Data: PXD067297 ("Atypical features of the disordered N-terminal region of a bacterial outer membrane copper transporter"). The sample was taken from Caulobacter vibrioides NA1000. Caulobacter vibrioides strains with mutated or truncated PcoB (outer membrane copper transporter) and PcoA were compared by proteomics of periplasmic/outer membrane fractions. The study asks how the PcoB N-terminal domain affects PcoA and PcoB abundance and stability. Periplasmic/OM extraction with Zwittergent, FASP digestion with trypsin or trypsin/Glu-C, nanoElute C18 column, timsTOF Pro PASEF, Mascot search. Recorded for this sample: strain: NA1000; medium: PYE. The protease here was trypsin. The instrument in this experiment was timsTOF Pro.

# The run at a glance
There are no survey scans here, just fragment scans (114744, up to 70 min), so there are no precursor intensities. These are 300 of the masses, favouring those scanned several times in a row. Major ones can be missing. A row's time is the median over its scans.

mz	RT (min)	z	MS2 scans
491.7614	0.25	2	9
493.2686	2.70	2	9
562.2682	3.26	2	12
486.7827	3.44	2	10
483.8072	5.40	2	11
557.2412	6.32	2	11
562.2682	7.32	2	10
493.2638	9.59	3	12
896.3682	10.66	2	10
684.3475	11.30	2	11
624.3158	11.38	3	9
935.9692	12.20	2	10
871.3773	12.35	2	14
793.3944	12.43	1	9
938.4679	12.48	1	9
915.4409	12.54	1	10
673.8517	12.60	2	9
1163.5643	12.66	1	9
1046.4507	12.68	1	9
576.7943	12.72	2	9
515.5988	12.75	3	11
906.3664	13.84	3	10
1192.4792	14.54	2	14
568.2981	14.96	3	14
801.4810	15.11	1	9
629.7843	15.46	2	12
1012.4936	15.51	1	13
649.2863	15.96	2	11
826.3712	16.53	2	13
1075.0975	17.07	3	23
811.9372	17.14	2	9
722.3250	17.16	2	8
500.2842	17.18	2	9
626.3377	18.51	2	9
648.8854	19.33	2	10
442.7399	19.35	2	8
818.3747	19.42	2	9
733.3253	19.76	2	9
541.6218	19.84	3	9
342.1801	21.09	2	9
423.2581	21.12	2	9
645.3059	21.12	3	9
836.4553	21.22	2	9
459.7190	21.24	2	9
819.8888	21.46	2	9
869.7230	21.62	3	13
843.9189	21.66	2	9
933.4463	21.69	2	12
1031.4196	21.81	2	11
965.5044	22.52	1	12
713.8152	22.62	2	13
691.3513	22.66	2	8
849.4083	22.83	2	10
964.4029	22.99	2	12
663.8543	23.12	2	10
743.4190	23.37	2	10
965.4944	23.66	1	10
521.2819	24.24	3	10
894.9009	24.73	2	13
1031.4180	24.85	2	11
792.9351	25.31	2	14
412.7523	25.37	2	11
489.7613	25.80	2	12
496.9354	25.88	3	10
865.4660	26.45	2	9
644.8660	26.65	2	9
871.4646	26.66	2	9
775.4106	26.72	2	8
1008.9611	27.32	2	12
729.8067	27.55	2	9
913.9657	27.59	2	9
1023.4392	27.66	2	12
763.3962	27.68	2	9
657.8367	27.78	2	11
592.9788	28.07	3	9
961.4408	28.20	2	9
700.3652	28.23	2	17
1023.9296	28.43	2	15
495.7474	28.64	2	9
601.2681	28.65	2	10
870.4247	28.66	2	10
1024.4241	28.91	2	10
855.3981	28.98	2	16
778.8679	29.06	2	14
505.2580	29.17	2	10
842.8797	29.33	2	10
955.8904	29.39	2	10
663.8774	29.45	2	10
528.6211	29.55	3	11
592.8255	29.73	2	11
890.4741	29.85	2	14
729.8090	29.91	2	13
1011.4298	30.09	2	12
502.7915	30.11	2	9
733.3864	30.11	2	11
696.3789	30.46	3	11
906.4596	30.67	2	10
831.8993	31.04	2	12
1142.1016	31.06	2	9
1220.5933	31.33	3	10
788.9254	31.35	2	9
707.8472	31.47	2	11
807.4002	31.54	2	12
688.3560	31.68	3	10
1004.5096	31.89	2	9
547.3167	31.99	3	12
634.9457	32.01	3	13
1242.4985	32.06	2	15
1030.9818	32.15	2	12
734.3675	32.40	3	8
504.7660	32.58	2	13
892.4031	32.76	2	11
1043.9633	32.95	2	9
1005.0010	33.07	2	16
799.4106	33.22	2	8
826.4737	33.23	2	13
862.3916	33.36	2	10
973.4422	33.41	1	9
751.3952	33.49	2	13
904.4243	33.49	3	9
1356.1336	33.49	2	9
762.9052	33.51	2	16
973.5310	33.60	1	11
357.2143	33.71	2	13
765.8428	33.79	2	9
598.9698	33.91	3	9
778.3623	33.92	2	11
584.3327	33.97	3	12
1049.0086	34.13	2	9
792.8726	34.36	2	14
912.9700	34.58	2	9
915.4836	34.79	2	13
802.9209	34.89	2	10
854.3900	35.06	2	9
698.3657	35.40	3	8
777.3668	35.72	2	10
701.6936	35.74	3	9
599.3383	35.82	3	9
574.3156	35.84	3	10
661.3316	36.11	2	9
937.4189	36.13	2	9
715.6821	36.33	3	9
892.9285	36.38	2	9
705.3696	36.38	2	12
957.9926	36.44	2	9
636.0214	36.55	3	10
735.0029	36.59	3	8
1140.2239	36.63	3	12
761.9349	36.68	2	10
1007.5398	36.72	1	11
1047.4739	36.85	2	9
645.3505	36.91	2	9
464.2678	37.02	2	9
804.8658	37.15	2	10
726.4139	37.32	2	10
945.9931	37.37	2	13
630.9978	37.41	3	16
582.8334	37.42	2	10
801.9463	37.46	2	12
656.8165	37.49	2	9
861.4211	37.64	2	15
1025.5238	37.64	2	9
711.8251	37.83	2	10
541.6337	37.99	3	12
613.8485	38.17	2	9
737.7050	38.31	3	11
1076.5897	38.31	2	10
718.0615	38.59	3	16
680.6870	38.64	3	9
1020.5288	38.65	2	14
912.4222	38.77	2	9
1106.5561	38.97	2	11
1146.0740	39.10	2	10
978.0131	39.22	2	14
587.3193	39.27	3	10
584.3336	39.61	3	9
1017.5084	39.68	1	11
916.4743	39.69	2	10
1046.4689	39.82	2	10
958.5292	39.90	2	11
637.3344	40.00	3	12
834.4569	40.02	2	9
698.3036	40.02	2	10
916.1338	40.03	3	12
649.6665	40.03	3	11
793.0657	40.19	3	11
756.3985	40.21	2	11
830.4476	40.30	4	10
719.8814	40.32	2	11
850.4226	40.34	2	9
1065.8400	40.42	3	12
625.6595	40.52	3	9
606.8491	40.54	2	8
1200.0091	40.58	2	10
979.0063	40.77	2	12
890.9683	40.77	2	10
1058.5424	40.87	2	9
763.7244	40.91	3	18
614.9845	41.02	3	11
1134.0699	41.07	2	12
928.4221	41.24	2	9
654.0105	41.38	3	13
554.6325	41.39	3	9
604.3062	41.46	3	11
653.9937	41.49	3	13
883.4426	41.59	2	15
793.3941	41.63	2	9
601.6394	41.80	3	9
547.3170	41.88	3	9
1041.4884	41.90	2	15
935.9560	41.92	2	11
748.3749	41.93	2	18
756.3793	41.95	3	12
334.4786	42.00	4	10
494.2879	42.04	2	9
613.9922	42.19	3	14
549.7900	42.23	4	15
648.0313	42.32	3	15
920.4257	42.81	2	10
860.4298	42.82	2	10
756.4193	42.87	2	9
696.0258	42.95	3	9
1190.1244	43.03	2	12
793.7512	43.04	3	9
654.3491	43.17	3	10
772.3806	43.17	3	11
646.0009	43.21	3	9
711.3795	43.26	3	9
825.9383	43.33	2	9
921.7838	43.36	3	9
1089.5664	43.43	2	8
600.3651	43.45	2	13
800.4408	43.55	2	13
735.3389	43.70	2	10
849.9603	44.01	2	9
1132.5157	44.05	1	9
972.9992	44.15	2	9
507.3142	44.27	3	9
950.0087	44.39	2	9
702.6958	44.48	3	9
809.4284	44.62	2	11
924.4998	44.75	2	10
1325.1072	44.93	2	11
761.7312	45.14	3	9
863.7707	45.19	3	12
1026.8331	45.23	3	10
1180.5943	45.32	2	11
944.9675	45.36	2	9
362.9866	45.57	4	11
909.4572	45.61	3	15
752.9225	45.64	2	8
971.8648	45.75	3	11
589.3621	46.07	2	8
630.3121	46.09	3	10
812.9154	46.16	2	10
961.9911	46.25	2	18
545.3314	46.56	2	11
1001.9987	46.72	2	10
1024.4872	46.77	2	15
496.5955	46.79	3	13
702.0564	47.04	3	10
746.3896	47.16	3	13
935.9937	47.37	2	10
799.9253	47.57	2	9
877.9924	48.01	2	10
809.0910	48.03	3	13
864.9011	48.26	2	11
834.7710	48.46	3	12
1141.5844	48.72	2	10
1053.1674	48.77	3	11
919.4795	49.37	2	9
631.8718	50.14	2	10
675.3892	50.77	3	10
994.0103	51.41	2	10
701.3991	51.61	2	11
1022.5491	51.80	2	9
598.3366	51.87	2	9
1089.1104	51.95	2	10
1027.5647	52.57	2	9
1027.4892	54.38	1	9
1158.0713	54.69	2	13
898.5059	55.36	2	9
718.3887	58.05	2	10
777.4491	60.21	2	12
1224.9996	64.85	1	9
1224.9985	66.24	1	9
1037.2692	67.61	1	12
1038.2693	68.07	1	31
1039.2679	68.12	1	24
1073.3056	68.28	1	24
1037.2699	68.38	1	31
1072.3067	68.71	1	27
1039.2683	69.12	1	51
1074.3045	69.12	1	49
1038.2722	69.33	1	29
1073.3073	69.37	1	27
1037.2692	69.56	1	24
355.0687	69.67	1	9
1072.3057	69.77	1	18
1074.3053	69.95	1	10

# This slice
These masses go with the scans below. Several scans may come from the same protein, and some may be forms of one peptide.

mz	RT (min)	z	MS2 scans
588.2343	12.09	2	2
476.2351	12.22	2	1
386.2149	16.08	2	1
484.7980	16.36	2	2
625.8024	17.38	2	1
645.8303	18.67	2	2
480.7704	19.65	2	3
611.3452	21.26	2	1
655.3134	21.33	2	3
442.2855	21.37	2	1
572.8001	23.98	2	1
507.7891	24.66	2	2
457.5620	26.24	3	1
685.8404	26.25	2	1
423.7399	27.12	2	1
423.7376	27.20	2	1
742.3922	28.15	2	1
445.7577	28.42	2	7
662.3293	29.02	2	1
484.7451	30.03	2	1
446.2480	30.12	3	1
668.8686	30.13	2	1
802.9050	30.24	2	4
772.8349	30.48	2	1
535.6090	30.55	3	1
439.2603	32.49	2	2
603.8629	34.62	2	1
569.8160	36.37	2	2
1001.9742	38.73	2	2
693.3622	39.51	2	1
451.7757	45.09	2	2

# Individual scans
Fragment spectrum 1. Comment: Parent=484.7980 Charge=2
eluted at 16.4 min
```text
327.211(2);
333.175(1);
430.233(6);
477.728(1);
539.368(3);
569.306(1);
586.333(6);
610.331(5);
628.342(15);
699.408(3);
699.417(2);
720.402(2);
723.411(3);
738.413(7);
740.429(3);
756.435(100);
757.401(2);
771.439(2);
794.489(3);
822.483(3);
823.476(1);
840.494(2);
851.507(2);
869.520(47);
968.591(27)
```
Peak identities: y3+ = 333.175 | y4+ = 430.233 | y5+ = 586.333 | y6+ = 699.417 | y7+ = 756.435 | y8+ = 869.520 | b5+ = 539.368 | b8+ = 822.483 | y5-NH3+ = 569.306 | y8-H2O+ = 851.507 | a8+ = 794.489 | precursor+ = 968.591 | int(GIR) = 327.211
First choice: VIGIRPGEK (firm, 99%)
Protein: UDP-N-acetylglucosamine 4,6-dehydratase (CCNA_00233, A0A0H3C4S3)

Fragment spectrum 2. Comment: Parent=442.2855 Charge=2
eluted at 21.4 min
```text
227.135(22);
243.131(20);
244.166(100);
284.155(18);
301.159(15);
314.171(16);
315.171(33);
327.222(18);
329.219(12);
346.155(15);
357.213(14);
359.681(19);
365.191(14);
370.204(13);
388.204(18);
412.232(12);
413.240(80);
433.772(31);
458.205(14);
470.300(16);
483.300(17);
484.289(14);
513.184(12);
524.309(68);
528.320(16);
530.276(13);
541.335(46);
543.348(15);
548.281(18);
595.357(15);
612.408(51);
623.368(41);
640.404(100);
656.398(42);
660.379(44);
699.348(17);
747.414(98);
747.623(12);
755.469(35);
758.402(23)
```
Peak identities: y2+ = 244.166 | y6+ = 656.398 | y7+ = 755.469 | b3+ = 357.213 | b4+ = 470.300 | b5+ = 541.335 | b6+ = 640.404 | b5-NH3+ = 524.309 | a3+ = 329.219 | a6+ = 612.408 | precursor-NH3++ = 433.772 | int(EIA) = 314.171 | int(VEIA) = 413.240
First choice: KVEIAVPK (firm, 99%)
Protein: UvrABC system protein C (uvrC, Q9A4F3)

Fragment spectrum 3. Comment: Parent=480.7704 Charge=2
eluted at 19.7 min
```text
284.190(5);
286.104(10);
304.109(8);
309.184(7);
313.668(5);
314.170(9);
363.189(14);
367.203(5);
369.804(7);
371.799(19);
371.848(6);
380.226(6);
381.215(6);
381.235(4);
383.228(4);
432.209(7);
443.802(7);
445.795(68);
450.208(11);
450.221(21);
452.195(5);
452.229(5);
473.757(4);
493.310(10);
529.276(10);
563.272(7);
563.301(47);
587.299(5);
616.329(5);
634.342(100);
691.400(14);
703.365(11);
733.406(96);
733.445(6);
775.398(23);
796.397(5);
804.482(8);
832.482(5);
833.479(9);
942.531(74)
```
Peak identities: y3+ = 363.189 | y4+ = 450.221 | y5+ = 563.301 | y6+ = 634.342 | y7+ = 733.406 | y7++ = 367.203 | y8+ = 832.482 | y4-H2O+ = 432.209 | y6-H2O+ = 616.329 | b4-H2O+ = 380.226 | b4-NH3+ = 381.215 | b5-H2O+ = 493.310
First choice: QVVALSTDK (firm, 99%)
Protein: UDP-N-acetylglucosamine 4,6-dehydratase (CCNA_00233, A0A0H3C4S3)

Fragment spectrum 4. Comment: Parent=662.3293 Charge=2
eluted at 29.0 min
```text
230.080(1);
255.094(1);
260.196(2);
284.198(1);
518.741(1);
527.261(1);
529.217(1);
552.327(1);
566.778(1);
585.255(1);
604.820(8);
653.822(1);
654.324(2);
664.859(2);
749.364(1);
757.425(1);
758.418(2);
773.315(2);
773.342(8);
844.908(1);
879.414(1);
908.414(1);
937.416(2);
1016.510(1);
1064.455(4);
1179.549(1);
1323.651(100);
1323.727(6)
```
Peak identities: y2+ = 260.196 | y9++ = 604.820 | b4+ = 529.217 | b6+ = 773.342 | b8+ = 1064.455 | precursor-NH3++ = 653.822 | precursor+ = 1323.651 | precursor-NH3++ iso1 = 654.324
First choice: DRPC[+57.0215]MLYQIK (good, 90%)
Protein: UvrABC system protein C (uvrC, Q9A4F3)

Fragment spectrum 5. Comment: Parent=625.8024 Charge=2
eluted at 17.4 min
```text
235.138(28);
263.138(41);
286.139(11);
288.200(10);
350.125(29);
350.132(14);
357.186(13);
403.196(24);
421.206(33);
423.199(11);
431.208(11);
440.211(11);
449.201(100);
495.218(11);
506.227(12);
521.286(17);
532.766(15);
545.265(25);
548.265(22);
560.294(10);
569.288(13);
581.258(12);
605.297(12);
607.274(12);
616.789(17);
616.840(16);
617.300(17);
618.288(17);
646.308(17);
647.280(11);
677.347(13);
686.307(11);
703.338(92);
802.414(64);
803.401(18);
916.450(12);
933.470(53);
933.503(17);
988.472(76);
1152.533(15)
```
Peak identities: y5+ = 545.265 | y6+ = 646.308 | y7+ = 703.338 | y8+ = 802.414 | y10+ = 988.472 | b2+ = 263.138 | b4+ = 449.201 | b5+ = 548.265 | b6+ = 605.297 | y7-NH3+ = 686.307 | a4+ = 421.206 | precursor-H2O++ = 616.789 | precursor-NH3++ = 617.300 | int(GEV) = 286.139 | int(YGE) = 350.132
First choice: VYGEVGTSPADR (good, 90%)
Protein: NADP+-dependent gamma-glutamyl-gamma-aminobutyraldehyde dehydrogenase (CCNA_03243, A0A0H3CB65)

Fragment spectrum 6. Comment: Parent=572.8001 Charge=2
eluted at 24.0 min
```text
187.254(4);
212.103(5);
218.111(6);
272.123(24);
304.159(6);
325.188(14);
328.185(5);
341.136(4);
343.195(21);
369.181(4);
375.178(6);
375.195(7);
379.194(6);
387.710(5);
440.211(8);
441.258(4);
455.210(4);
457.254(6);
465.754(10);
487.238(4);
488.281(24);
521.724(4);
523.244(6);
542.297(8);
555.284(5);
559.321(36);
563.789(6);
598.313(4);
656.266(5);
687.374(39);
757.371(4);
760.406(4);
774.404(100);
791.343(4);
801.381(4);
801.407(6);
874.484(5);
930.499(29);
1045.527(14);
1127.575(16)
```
Peak identities: y2+ = 304.159 | y3+ = 375.195 | y4+ = 488.281 | y5+ = 559.321 | y6+ = 687.374 | y7+ = 774.404 | y7++ = 387.710 | y9+ = 930.499 | y9++ = 465.754 | y10+ = 1045.527 | b3+ = 272.123 | y5-NH3+ = 542.297 | y7-NH3+ = 757.371 | y7-NH3++ = 379.194 | b5-H2O+ = 440.211 | precursor-H2O++ = 563.789
First choice: VDGVSQALAER (firm, 99%)
Protein: UvrABC system protein C (uvrC, Q9A4F3)

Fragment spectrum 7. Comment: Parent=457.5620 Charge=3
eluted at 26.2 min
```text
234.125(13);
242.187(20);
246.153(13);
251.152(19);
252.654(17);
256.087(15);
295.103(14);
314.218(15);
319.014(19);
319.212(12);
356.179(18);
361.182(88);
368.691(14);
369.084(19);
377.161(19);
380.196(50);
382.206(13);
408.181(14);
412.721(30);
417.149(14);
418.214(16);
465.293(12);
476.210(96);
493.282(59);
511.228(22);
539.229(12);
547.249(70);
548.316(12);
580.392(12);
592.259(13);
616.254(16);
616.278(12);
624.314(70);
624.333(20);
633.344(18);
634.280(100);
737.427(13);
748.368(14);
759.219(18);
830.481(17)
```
Peak identities: y2+ = 246.153 | y3+ = 361.182 | y4+ = 476.210 | y5+ = 547.249 | y6+ = 634.280 | b2+ = 251.152 | b3+ = 380.196 | b4+ = 493.282 | b5+ = 624.314 | b7++ = 412.721 | y6-H2O+ = 616.278
First choice: LHEIMISADDAR (firm, 99%)
Protein: UDP-N-acetylglucosamine 4,6-dehydratase (CCNA_00233, A0A0H3C4S3)

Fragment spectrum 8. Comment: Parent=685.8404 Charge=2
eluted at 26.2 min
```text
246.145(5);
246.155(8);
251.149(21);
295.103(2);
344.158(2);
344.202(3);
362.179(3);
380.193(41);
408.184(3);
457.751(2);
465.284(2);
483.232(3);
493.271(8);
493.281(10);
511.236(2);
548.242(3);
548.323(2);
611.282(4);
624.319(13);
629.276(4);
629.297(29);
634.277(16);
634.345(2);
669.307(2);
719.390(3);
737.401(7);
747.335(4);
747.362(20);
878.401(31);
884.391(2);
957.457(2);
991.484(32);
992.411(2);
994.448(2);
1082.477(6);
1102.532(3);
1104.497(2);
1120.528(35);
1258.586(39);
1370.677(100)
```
The same neutral mass as scan 7, in a different charge state and at about the same time. Recurring here: scan 7's b2+, b3+, b4+, b5+, y2+ and y6+.
Peak identities: y2+ = 246.155 | y6+ = 634.277 | y7+ = 747.362 | y8+ = 878.401 | y9+ = 991.484 | y10+ = 1120.528 | y11++ = 629.297 | b2+ = 251.149 | b3+ = 380.193 | b4+ = 493.281 | b5+ = 624.319 | b6+ = 737.401 | y3-NH3+ = 344.158 | b3-H2O+ = 362.179 | b6-H2O+ = 719.390 | a4+ = 465.284 | precursor+ = 1370.677 | int(HEIM) = 511.236
First choice: LHEIMISADDAR (firm, 99%)
Protein: UDP-N-acetylglucosamine 4,6-dehydratase (CCNA_00233, A0A0H3C4S3)

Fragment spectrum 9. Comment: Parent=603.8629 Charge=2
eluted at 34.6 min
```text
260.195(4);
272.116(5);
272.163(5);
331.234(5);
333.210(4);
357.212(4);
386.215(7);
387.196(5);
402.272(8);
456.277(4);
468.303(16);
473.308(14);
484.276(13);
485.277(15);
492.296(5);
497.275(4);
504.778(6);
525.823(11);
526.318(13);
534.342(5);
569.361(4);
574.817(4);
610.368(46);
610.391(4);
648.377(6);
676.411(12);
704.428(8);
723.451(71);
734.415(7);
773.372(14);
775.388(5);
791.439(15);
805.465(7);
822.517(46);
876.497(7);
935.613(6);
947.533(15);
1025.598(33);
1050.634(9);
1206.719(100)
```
Peak identities: y2+ = 260.195 | y3+ = 331.234 | y4+ = 402.272 | y5+ = 473.308 | y6+ = 610.368 | y7+ = 723.451 | y8+ = 822.517 | y9+ = 935.613 | y9++ = 468.303 | y10+ = 1050.634 | y10++ = 525.823 | b5+ = 484.276 | b7+ = 734.415 | b8+ = 805.465 | b9+ = 876.497 | b10+ = 947.533 | y5-NH3+ = 456.277 | precursor+ = 1206.719
First choice: GVDIVIHAAALK (firm, 99%)
Protein: UDP-N-acetylglucosamine 4,6-dehydratase (CCNA_00233, A0A0H3C4S3)

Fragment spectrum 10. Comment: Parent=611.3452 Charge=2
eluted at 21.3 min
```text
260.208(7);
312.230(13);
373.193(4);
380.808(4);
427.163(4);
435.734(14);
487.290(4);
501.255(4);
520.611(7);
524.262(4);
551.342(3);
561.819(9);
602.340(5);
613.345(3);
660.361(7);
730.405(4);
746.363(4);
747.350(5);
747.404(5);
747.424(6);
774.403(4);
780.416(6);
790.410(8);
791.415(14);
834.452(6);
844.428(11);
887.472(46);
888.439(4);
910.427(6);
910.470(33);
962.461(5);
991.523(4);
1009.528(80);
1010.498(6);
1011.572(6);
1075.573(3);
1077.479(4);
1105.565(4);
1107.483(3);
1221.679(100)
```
Peak identities: y5+ = 660.361 | y6+ = 747.404 | y7+ = 910.470 | y8+ = 1009.528 | y9++ = 561.819 | b3+ = 312.230 | b9+ = 1075.573 | y8-H2O+ = 991.523 | precursor-H2O++ = 602.340
First choice: VIVYSRDELK (firm, 99%)
Protein: UDP-N-acetylglucosamine 4,6-dehydratase (CCNA_00233, A0A0H3C4S3)

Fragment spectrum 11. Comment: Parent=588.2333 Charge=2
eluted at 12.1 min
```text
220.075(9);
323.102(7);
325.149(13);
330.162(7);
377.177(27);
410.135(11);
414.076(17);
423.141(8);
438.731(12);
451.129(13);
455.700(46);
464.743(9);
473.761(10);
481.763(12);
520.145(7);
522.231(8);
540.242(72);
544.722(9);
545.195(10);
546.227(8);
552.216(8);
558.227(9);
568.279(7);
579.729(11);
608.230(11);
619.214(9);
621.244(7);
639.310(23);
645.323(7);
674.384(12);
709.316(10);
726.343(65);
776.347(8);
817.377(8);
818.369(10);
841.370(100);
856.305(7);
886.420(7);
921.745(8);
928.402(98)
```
Peak identities: y3+ = 377.177 | y4+ = 540.242 | y5+ = 639.310 | y6+ = 726.343 | y7+ = 841.370 | y8+ = 928.402 | y9++ = 544.722 | y4-H2O+ = 522.231 | y6-NH3+ = 709.316 | y8-H2O++ = 455.700 | a2+ = 220.075 | precursor-NH3++ = 579.729
First choice: SC[+57.0215]SDSVYDSR (firm, 99%)
Protein: UvrABC system protein C (uvrC, Q9A4F3)

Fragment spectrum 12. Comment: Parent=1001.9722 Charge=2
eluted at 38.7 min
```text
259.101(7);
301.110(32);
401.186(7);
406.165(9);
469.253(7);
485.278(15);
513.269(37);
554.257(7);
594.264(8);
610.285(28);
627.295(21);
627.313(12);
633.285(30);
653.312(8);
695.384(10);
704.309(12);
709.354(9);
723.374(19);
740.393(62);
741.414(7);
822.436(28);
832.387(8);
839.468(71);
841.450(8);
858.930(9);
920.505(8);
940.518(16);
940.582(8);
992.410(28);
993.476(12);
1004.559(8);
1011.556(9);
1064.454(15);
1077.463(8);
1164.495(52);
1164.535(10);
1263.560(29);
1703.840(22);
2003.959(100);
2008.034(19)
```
Peak identities: y5+ = 633.285 | y6+ = 704.309 | y7+ = 832.387 | y8+ = 992.410 | y10+ = 1164.495 | y11+ = 1263.560 | b3+ = 301.110 | b5+ = 513.269 | b6+ = 627.313 | b7+ = 740.393 | b8+ = 839.468 | b9+ = 940.518 | b10+ = 1011.556 | b6-NH3+ = 610.285 | b7-NH3+ = 723.374 | b8-NH3+ = 822.436 | precursor-NH3++ = 993.476
First choice: DGQVLNLVTAC[+57.0215]QAEDVDR (good, 85%); alternatively other (speculative, 15%)

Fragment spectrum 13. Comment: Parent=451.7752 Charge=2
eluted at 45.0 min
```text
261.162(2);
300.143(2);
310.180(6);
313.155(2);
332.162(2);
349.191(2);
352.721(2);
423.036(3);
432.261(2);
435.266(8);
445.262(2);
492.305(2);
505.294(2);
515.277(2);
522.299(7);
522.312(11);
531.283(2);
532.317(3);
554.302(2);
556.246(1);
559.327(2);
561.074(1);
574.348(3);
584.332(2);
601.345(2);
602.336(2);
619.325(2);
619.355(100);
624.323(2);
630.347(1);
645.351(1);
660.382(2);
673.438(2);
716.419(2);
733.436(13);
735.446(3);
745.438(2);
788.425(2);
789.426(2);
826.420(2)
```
Peak identities: nothing assigned
First choice: none found

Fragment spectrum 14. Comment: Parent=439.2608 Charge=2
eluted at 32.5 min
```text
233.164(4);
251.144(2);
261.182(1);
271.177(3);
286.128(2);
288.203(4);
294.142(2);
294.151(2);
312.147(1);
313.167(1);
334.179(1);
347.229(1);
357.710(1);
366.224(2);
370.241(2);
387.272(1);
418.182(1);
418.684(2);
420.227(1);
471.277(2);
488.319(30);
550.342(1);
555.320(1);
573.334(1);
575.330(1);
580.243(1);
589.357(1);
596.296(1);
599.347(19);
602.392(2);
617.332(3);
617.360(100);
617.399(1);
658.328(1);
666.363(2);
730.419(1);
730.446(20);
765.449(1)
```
Peak identities: y2+ = 288.203 | y3+ = 387.272 | y4+ = 488.319 | y5+ = 617.360 | y6+ = 730.446 | y2-NH3+ = 271.177 | y3-NH3+ = 370.241 | y5-H2O+ = 599.347 | a2+ = 233.164
First choice: FIETVLR (firm, 99%)
Protein: UDP-N-acetylglucosamine 4,6-dehydratase (CCNA_00233, A0A0H3C4S3)

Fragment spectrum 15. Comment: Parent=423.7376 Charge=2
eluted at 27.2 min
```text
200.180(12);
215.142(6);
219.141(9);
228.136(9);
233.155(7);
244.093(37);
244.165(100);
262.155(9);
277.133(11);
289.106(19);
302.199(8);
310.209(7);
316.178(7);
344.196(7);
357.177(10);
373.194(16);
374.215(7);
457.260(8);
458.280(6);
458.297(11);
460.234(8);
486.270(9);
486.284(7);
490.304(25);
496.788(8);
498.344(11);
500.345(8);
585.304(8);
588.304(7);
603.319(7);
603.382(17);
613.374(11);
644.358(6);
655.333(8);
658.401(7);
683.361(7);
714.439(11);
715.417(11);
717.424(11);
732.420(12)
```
Peak identities: y2+ = 244.165 | y4+ = 490.304 | y5+ = 603.382 | y5++ = 302.199 | y6+ = 732.420 | b3+ = 244.093 | b4+ = 357.177 | b6+ = 603.319 | y6-NH3+ = 715.417 | b6-H2O+ = 585.304 | int(FVP) = 344.196
First choice: GGEIFVPK (good, 95%)
Protein: UDP-N-acetylglucosamine 4,6-dehydratase (CCNA_00233, A0A0H3C4S3)

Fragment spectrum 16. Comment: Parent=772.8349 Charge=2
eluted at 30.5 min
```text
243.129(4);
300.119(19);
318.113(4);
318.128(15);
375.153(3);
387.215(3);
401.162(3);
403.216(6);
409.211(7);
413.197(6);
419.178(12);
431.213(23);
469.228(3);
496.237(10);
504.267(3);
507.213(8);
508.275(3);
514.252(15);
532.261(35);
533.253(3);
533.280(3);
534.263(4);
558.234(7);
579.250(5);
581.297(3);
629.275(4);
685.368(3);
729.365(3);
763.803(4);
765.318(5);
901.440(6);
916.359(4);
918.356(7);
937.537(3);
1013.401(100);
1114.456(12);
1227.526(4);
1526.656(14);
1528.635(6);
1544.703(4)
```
Peak identities: y5+ = 629.275 | y8+ = 916.359 | y9+ = 1013.401 | y9++ = 507.213 | y10+ = 1114.456 | y11+ = 1227.526 | b3+ = 318.128 | b4+ = 431.213 | b5+ = 532.261 | b3-H2O+ = 300.119 | b4-H2O+ = 413.197 | b5-H2O+ = 514.252 | a4+ = 403.216 | a5+ = 504.267
First choice: STELTPGDDYGMMK (good, 90%)
Protein: UvrABC system protein C (uvrC, Q9A4F3)

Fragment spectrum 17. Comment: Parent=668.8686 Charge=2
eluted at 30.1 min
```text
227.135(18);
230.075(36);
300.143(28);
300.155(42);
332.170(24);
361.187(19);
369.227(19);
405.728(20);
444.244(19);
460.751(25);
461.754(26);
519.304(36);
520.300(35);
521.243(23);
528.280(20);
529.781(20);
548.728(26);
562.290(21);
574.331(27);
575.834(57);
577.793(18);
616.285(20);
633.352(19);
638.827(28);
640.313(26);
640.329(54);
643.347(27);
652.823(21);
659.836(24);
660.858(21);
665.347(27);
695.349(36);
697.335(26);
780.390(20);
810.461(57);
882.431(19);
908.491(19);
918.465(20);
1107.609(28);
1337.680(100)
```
Peak identities: y5+ = 574.331 | y7+ = 810.461 | y7++ = 405.728 | y9++ = 519.304 | y10++ = 575.834 | y11++ = 633.352 | b3+ = 300.155 | y8-H2O++ = 460.751
First choice: ADLVQHVLTNAR (good, 90%)
Protein: UvrABC system protein C (uvrC, Q9A4F3)

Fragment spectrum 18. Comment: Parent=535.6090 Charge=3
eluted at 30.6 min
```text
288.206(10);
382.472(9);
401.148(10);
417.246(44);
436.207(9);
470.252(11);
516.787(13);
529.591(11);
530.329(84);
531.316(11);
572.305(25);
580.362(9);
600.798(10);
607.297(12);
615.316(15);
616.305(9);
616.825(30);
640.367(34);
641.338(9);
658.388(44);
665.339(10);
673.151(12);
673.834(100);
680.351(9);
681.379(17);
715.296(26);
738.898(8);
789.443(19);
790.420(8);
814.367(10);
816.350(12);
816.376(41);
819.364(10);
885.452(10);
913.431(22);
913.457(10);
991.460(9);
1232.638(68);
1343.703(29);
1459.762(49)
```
Peak identities: y2+ = 288.206 | y3+ = 417.246 | y4+ = 530.329 | y5+ = 658.388 | y6+ = 789.443 | b7+ = 816.376 | y5-H2O+ = 640.367 | y10-H2O++ = 615.316 | y11-NH3+ = 1343.703 | precursor-H2O+++ = 529.591
First choice: DELKQSDMQIELR (good, 90%)
Protein: UDP-N-acetylglucosamine 4,6-dehydratase (CCNA_00233, A0A0H3C4S3)

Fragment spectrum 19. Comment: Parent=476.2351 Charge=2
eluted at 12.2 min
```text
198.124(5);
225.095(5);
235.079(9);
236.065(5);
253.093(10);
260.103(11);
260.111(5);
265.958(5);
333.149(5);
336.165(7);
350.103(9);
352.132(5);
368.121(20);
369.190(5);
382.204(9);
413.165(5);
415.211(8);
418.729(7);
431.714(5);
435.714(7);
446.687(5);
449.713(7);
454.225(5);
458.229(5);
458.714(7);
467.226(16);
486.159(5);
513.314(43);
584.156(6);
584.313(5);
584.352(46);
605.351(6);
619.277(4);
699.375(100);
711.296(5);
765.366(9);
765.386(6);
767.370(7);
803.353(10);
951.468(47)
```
Peak identities: y4+ = 513.314 | y5+ = 584.352 | y6+ = 699.375 | b2+ = 253.093 | b3+ = 368.121 | b2-H2O+ = 235.079 | a2+ = 225.095 | precursor-H2O++ = 467.226 | precursor+ = 951.468
First choice: DHDAPQLR (firm, 99%)
Protein: UvrABC system protein C (uvrC, Q9A4F3)

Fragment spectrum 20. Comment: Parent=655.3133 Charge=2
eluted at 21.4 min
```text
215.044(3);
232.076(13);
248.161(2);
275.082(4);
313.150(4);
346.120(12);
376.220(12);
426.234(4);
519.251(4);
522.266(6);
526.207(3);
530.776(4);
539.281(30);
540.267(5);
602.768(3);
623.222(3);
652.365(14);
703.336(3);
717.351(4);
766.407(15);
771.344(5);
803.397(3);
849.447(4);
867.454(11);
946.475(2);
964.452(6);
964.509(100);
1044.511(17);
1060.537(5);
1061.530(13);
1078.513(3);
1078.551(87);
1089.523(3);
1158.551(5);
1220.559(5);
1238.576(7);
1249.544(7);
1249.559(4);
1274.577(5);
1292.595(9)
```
Peak identities: y2+ = 248.161 | y4+ = 376.220 | y5+ = 539.281 | y6+ = 652.365 | y7+ = 766.407 | y8+ = 867.454 | y9+ = 964.509 | y10+ = 1078.551 | y11+ = 1238.576 | b2+ = 232.076 | b3+ = 346.120 | b7+ = 771.344 | y8-H2O+ = 849.447 | y10-H2O+ = 1060.537 | y10-NH3+ = 1061.530 | y10-H2O++ = 530.776 | y11-H2O+ = 1220.559 | b5-H2O+ = 526.207 | int(C[+57.0215]N) = 275.082 | int(NPT) = 313.150 | int(PTNL) = 426.234
First choice: AC[+57.0215]NPTNLYGATK (firm, 99%)
Protein: UDP-N-acetylglucosamine 4,6-dehydratase (CCNA_00233, A0A0H3C4S3)

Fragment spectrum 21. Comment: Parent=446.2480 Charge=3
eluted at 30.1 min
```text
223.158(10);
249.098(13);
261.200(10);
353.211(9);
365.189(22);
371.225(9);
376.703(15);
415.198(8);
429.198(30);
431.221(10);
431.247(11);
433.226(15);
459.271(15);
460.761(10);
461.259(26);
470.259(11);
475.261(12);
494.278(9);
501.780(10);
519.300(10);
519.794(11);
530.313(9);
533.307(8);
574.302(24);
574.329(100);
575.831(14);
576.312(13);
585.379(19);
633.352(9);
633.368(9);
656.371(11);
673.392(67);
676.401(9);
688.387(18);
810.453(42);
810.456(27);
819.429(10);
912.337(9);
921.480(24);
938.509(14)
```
The same neutral mass as scan 17, at another charge and at about the same time. Recurring here: that scan's y5+, y7+, y9++, y10++ and y11++.
Peak identities: y5+ = 574.329 | y6+ = 673.392 | y7+ = 810.456 | y8+ = 938.509 | y9++ = 519.300 | y10++ = 575.831 | y11++ = 633.352 | y6-NH3+ = 656.371 | y8-NH3+ = 921.480 | y8-H2O++ = 460.761 | int(VQH) = 365.189
First choice: ADLVQHVLTNAR (firm, 99%)
Protein: UvrABC system protein C (uvrC, Q9A4F3)

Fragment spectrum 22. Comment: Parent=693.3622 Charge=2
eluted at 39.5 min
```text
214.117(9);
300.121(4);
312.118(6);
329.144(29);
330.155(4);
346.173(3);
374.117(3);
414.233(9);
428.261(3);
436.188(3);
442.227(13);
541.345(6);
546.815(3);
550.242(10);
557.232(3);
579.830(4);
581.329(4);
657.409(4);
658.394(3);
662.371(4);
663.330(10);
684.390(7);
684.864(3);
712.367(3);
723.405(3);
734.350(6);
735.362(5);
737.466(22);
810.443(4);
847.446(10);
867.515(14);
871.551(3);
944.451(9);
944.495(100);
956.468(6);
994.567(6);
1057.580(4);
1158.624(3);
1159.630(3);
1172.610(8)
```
Peak identities: y4+ = 550.242 | y5+ = 663.330 | y6+ = 734.350 | y7+ = 847.446 | y8+ = 944.495 | y9+ = 1057.580 | y10+ = 1172.610 | b2+ = 214.117 | b3+ = 329.144 | b4+ = 442.227 | b7+ = 723.405 | b3-NH3+ = 312.118 | a4+ = 414.233
First choice: NVDIPLAINTC[+57.0215]R (firm, 99%)
Protein: NADP+-dependent gamma-glutamyl-gamma-aminobutyraldehyde dehydrogenase (CCNA_03243, A0A0H3CB65)

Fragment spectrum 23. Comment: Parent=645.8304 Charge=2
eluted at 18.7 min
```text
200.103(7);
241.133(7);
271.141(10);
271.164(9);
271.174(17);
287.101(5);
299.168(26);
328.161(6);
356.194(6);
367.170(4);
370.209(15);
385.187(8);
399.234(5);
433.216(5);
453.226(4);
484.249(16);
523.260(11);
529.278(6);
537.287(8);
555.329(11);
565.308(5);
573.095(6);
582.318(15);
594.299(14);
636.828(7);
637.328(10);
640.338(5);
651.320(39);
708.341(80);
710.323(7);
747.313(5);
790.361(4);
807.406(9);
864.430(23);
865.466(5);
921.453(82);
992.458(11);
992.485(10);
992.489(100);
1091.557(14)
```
Peak identities: y8+ = 921.453 | y9+ = 992.489 | b4+ = 299.168 | b5+ = 370.209 | precursor-H2O++ = 636.828 | precursor-NH3++ = 637.328 | int(AGA) = 200.103
First choice: AVAGARAAFEDGR (tentative, 55%); alternatively other (tentative, 45%)
Protein: NADP+-dependent gamma-glutamyl-gamma-aminobutyraldehyde dehydrogenase (CCNA_03243, A0A0H3CB65), if the peptide is right

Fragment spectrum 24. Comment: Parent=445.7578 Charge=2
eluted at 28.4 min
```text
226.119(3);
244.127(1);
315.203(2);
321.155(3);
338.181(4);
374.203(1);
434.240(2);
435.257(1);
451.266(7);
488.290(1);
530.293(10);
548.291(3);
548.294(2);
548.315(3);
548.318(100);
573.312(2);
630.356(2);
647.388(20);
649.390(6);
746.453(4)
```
Peak identities: y2+ = 338.181 | y3+ = 451.266 | y4+ = 548.318 | y5+ = 647.388 | y6+ = 746.453 | b3+ = 244.127 | y2-NH3+ = 321.155 | y3-NH3+ = 434.240 | y5-NH3+ = 630.356 | b3-H2O+ = 226.119
First choice: GSVVPLYR (firm, 99%)
Protein: UDP-N-acetylglucosamine 4,6-dehydratase (CCNA_00233, A0A0H3C4S3)

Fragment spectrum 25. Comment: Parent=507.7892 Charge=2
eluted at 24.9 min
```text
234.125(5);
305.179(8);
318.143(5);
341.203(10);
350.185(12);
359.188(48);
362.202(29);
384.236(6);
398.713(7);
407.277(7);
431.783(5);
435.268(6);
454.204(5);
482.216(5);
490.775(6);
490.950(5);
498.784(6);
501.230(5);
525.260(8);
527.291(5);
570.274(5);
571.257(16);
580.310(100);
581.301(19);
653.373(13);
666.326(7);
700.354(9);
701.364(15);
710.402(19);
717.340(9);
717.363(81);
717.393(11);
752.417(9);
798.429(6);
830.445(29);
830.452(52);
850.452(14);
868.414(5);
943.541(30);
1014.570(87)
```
Peak identities: y3+ = 305.179 | y4+ = 362.202 | y6+ = 580.310 | y7+ = 717.363 | y7++ = 359.188 | y8+ = 830.452 | y9+ = 943.541 | b4+ = 435.268 | b6+ = 653.373 | b7+ = 710.402 | y7-NH3+ = 700.354 | y7-H2O++ = 350.185 | b9-H2O+ = 850.452 | a4+ = 407.277 | precursor-H2O++ = 498.784 | precursor+ = 1014.570
First choice: ALLHAFGSAK (firm, 99%)
Protein: UvrABC system protein C (uvrC, Q9A4F3)

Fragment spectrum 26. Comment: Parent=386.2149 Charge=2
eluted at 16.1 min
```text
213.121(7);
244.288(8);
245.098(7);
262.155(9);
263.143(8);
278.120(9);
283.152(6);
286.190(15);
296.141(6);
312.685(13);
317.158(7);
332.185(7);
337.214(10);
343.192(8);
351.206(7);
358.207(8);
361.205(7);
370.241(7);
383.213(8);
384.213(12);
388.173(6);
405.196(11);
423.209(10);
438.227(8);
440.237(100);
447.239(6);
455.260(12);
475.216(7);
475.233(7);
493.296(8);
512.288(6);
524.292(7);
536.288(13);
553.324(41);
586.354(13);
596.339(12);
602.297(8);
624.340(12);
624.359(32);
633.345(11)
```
Peak identities: y3+ = 383.213 | y4+ = 440.237 | y5+ = 553.324 | y6+ = 624.359 | y6++ = 312.685 | y4-NH3+ = 423.209 | y5-NH3+ = 536.288
First choice: FAIGAHR (good, 95%)
Protein: UvrABC system protein C (uvrC, Q9A4F3)

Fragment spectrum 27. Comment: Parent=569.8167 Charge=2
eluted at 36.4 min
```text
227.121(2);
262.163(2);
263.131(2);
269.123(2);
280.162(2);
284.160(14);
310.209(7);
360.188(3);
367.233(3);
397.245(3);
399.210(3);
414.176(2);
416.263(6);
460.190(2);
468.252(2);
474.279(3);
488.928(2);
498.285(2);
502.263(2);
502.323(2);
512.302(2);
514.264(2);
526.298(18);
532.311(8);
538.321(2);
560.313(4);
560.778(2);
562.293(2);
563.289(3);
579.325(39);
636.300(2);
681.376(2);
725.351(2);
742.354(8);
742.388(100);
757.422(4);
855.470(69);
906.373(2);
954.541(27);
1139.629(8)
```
Peak identities: y3+ = 416.263 | y4+ = 579.325 | y5+ = 742.388 | y6+ = 855.470 | y7+ = 954.541 | y8++ = 526.298 | b3+ = 284.160 | b4+ = 397.245 | b5+ = 560.313 | y4-NH3+ = 562.293 | y5-NH3+ = 725.351 | a5+ = 532.311
First choice: SPVLYYLQR (firm, 99%)
Protein: UvrABC system protein C (uvrC, Q9A4F3)

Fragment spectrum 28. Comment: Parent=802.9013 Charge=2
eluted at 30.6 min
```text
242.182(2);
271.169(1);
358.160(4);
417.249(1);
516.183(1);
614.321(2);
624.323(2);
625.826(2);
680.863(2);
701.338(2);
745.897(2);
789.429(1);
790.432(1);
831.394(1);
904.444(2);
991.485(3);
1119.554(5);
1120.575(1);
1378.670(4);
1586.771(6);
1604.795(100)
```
Peak identities: y3+ = 417.249 | y6+ = 789.429 | y7+ = 904.444 | y8+ = 991.485 | y9+ = 1119.554 | y10++ = 624.323 | y11++ = 680.863 | b3+ = 358.160 | b5+ = 614.321 | b6+ = 701.338 | precursor+ = 1604.795
First choice: DELKQSDMQIELR (firm, 99%)
Protein: UDP-N-acetylglucosamine 4,6-dehydratase (CCNA_00233, A0A0H3C4S3)

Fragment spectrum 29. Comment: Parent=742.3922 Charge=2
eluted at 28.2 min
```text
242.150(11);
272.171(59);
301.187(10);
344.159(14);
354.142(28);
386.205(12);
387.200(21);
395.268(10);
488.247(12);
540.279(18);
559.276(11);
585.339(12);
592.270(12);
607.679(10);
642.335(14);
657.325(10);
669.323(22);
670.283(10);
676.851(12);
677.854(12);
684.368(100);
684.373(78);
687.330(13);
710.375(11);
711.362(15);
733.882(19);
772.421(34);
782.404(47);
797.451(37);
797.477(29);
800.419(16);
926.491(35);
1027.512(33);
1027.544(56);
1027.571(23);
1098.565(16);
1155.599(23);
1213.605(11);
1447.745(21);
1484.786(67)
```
Peak identities: y2+ = 272.171 | y3+ = 387.200 | y4+ = 488.247 | y6+ = 684.368 | y7+ = 797.451 | y8+ = 926.491 | y9+ = 1027.544 | y10+ = 1098.565 | y11+ = 1155.599 | y12++ = 642.335 | b4+ = 386.205 | b7+ = 687.330 | b8+ = 800.419 | y13-H2O++ = 676.851 | b6-H2O+ = 540.279 | b7-H2O+ = 669.323 | b8-H2O+ = 782.404 | a3+ = 301.187 | a8+ = 772.421 | precursor-NH3++ = 733.882 | int(SQGA) = 344.159
First choice: LSQGATELPVTDPR (firm, 99%)
Protein: UDP-N-acetylglucosamine 4,6-dehydratase (CCNA_00233, A0A0H3C4S3)

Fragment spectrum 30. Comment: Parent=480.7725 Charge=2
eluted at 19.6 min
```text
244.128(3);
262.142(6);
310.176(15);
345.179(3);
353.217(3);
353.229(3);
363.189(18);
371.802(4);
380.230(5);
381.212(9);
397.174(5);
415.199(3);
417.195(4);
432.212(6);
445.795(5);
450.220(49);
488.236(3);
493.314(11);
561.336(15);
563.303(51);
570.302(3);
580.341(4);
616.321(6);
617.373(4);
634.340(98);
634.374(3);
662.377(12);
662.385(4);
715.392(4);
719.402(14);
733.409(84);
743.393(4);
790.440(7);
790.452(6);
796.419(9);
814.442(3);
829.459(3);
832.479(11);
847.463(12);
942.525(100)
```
Same precursor as scan 3 and at about the same time. The peaks in common include that scan's y3+, y4+, y5+, y6+, y7+ and y8+.
Peak identities: y2+ = 262.142 | y3+ = 363.189 | y4+ = 450.220 | y5+ = 563.303 | y6+ = 634.340 | y7+ = 733.409 | y8+ = 832.479 | b8+ = 814.442 | y2-H2O+ = 244.128 | y3-H2O+ = 345.179 | y4-H2O+ = 432.212 | y6-H2O+ = 616.321 | y7-H2O+ = 715.392 | b3-NH3+ = 310.176 | b4-H2O+ = 380.230 | b4-NH3+ = 381.212 | b5-H2O+ = 493.314 | b6-H2O+ = 580.341 | b8-H2O+ = 796.419
First choice: QVVALSTDK (firm, 99%)
Protein: UDP-N-acetylglucosamine 4,6-dehydratase (CCNA_00233, A0A0H3C4S3)
Looks chimeric with: LGAGTTVSVR, 2+, precursor 480.78. Ions: y5+ = 561.336 | y6+ = 662.385 | y7+ = 719.402 | y8+ = 790.440 | y9+ = 847.463

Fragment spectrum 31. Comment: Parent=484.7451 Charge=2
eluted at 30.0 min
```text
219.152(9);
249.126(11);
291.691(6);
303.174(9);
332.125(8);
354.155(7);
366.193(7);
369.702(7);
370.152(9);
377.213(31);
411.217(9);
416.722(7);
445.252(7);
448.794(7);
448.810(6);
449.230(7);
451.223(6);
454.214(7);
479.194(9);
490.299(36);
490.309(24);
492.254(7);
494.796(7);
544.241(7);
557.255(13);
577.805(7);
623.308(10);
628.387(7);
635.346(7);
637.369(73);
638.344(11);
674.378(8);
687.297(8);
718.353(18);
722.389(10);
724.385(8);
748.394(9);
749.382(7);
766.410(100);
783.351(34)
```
Peak identities: y3+ = 377.213 | y4+ = 490.299 | y5+ = 637.369 | y6+ = 766.410 | y7++ = 449.230 | b3+ = 332.125 | b4+ = 479.194 | y6-H2O+ = 748.394 | y6-NH3+ = 749.382
First choice: AMEFITTR (firm, 99%)
Protein: UvrABC system protein C (uvrC, Q9A4F3)

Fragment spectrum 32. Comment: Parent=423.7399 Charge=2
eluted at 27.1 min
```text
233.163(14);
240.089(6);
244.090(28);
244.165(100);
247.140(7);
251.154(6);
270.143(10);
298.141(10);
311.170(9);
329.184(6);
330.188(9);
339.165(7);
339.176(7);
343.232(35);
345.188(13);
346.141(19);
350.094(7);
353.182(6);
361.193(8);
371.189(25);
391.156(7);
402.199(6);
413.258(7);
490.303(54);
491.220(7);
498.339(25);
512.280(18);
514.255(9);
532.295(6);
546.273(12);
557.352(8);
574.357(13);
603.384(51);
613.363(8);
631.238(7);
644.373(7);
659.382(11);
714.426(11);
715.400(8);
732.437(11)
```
The same precursor as scan 15 and at about the same time. Recurring here: that scan's b3+, y2+, y4+ and y5+.
Peak identities: y2+ = 244.165 | y3+ = 343.232 | y4+ = 490.303 | y5+ = 603.384 | y6+ = 732.437 | b3+ = 244.090 | y6-H2O+ = 714.426 | y6-NH3+ = 715.400 | b4-H2O+ = 339.165
First choice: GGEIFVPK (firm, 99%)
Protein: UDP-N-acetylglucosamine 4,6-dehydratase (CCNA_00233, A0A0H3C4S3)

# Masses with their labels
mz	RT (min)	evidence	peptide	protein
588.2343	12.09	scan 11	SC[+57.0215]SDSVYDSR	uvrC
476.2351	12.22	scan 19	DHDAPQLR	uvrC
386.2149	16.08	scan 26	FAIGAHR	uvrC
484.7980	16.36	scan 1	VIGIRPGEK	UDP-N-acetylglucosamine 4,6-dehydratase (A0A0H3C4S3)
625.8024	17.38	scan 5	VYGEVGTSPADR	NADP+-dependent gamma-glutamyl-gamma-aminobutyraldehyde dehydrogenase (A0A0H3CB65)
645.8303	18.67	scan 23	AVAGARAAFEDGR (uncertain)	NADP+-dependent gamma-glutamyl-gamma-aminobutyraldehyde dehydrogenase (A0A0H3CB65), if the peptide is right
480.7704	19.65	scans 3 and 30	QVVALSTDK	UDP-N-acetylglucosamine 4,6-dehydratase (A0A0H3C4S3)
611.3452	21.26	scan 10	VIVYSRDELK	UDP-N-acetylglucosamine 4,6-dehydratase (A0A0H3C4S3)
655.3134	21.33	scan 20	AC[+57.0215]NPTNLYGATK	UDP-N-acetylglucosamine 4,6-dehydratase (A0A0H3C4S3)
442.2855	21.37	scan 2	KVEIAVPK	uvrC
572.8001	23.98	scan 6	VDGVSQALAER	uvrC
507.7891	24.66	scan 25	ALLHAFGSAK	uvrC
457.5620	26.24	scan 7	LHEIMISADDAR	UDP-N-acetylglucosamine 4,6-dehydratase (A0A0H3C4S3)
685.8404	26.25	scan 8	LHEIMISADDAR	UDP-N-acetylglucosamine 4,6-dehydratase (A0A0H3C4S3)
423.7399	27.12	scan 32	GGEIFVPK	UDP-N-acetylglucosamine 4,6-dehydratase (A0A0H3C4S3)
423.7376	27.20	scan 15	GGEIFVPK	UDP-N-acetylglucosamine 4,6-dehydratase (A0A0H3C4S3)
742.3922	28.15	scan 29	LSQGATELPVTDPR	UDP-N-acetylglucosamine 4,6-dehydratase (A0A0H3C4S3)
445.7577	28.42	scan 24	GSVVPLYR	UDP-N-acetylglucosamine 4,6-dehydratase (A0A0H3C4S3)
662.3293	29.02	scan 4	DRPC[+57.0215]MLYQIK	uvrC
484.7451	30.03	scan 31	AMEFITTR	uvrC
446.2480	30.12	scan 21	ADLVQHVLTNAR	uvrC
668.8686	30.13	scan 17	ADLVQHVLTNAR	uvrC
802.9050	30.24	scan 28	DELKQSDMQIELR	UDP-N-acetylglucosamine 4,6-dehydratase (A0A0H3C4S3)
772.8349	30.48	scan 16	STELTPGDDYGMMK	uvrC
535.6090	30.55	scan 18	DELKQSDMQIELR	UDP-N-acetylglucosamine 4,6-dehydratase (A0A0H3C4S3)
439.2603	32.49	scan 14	FIETVLR	UDP-N-acetylglucosamine 4,6-dehydratase (A0A0H3C4S3)
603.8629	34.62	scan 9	GVDIVIHAAALK	UDP-N-acetylglucosamine 4,6-dehydratase (A0A0H3C4S3)
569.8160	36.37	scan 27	SPVLYYLQR	uvrC
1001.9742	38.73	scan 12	DGQVLNLVTAC[+57.0215]QAEDVDR	-
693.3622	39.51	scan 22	NVDIPLAINTC[+57.0215]R	NADP+-dependent gamma-glutamyl-gamma-aminobutyraldehyde dehydrogenase (A0A0H3CB65)
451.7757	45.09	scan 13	unassigned	-

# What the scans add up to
- Scans 1, 3, 7, 8, 9, 10, 14, 15, 18, 20, 24, 28, 29, 30 and 32: 11 peptides of UDP-N-acetylglucosamine 4,6-dehydratase (CCNA_00233, A0A0H3C4S3). These scans cover residues 29-35, 42-60, 90-101, 135-155, 189-196, 199-212, 236-243 and 264-284 of its 345 residues.
- Scans 2, 4, 6, 11, 16, 17, 19, 21, 25, 26, 27 and 31: 11 peptides of UvrABC system protein C (uvrC, Q9A4F3). These scans cover residues 84-91, 129-136, 173-192, 365-372, 377-388, 458-471, 553-561, 569-575, 600-609 and 622-632 of its 640 residues.
- Scans 5 and 22: 2 peptides of NADP+-dependent gamma-glutamyl-gamma-aminobutyraldehyde dehydrogenase (CCNA_03243, A0A0H3CB65). These scans cover residues 119-130 and 139-150 of its 499 residues. Scan 23 may belong here too.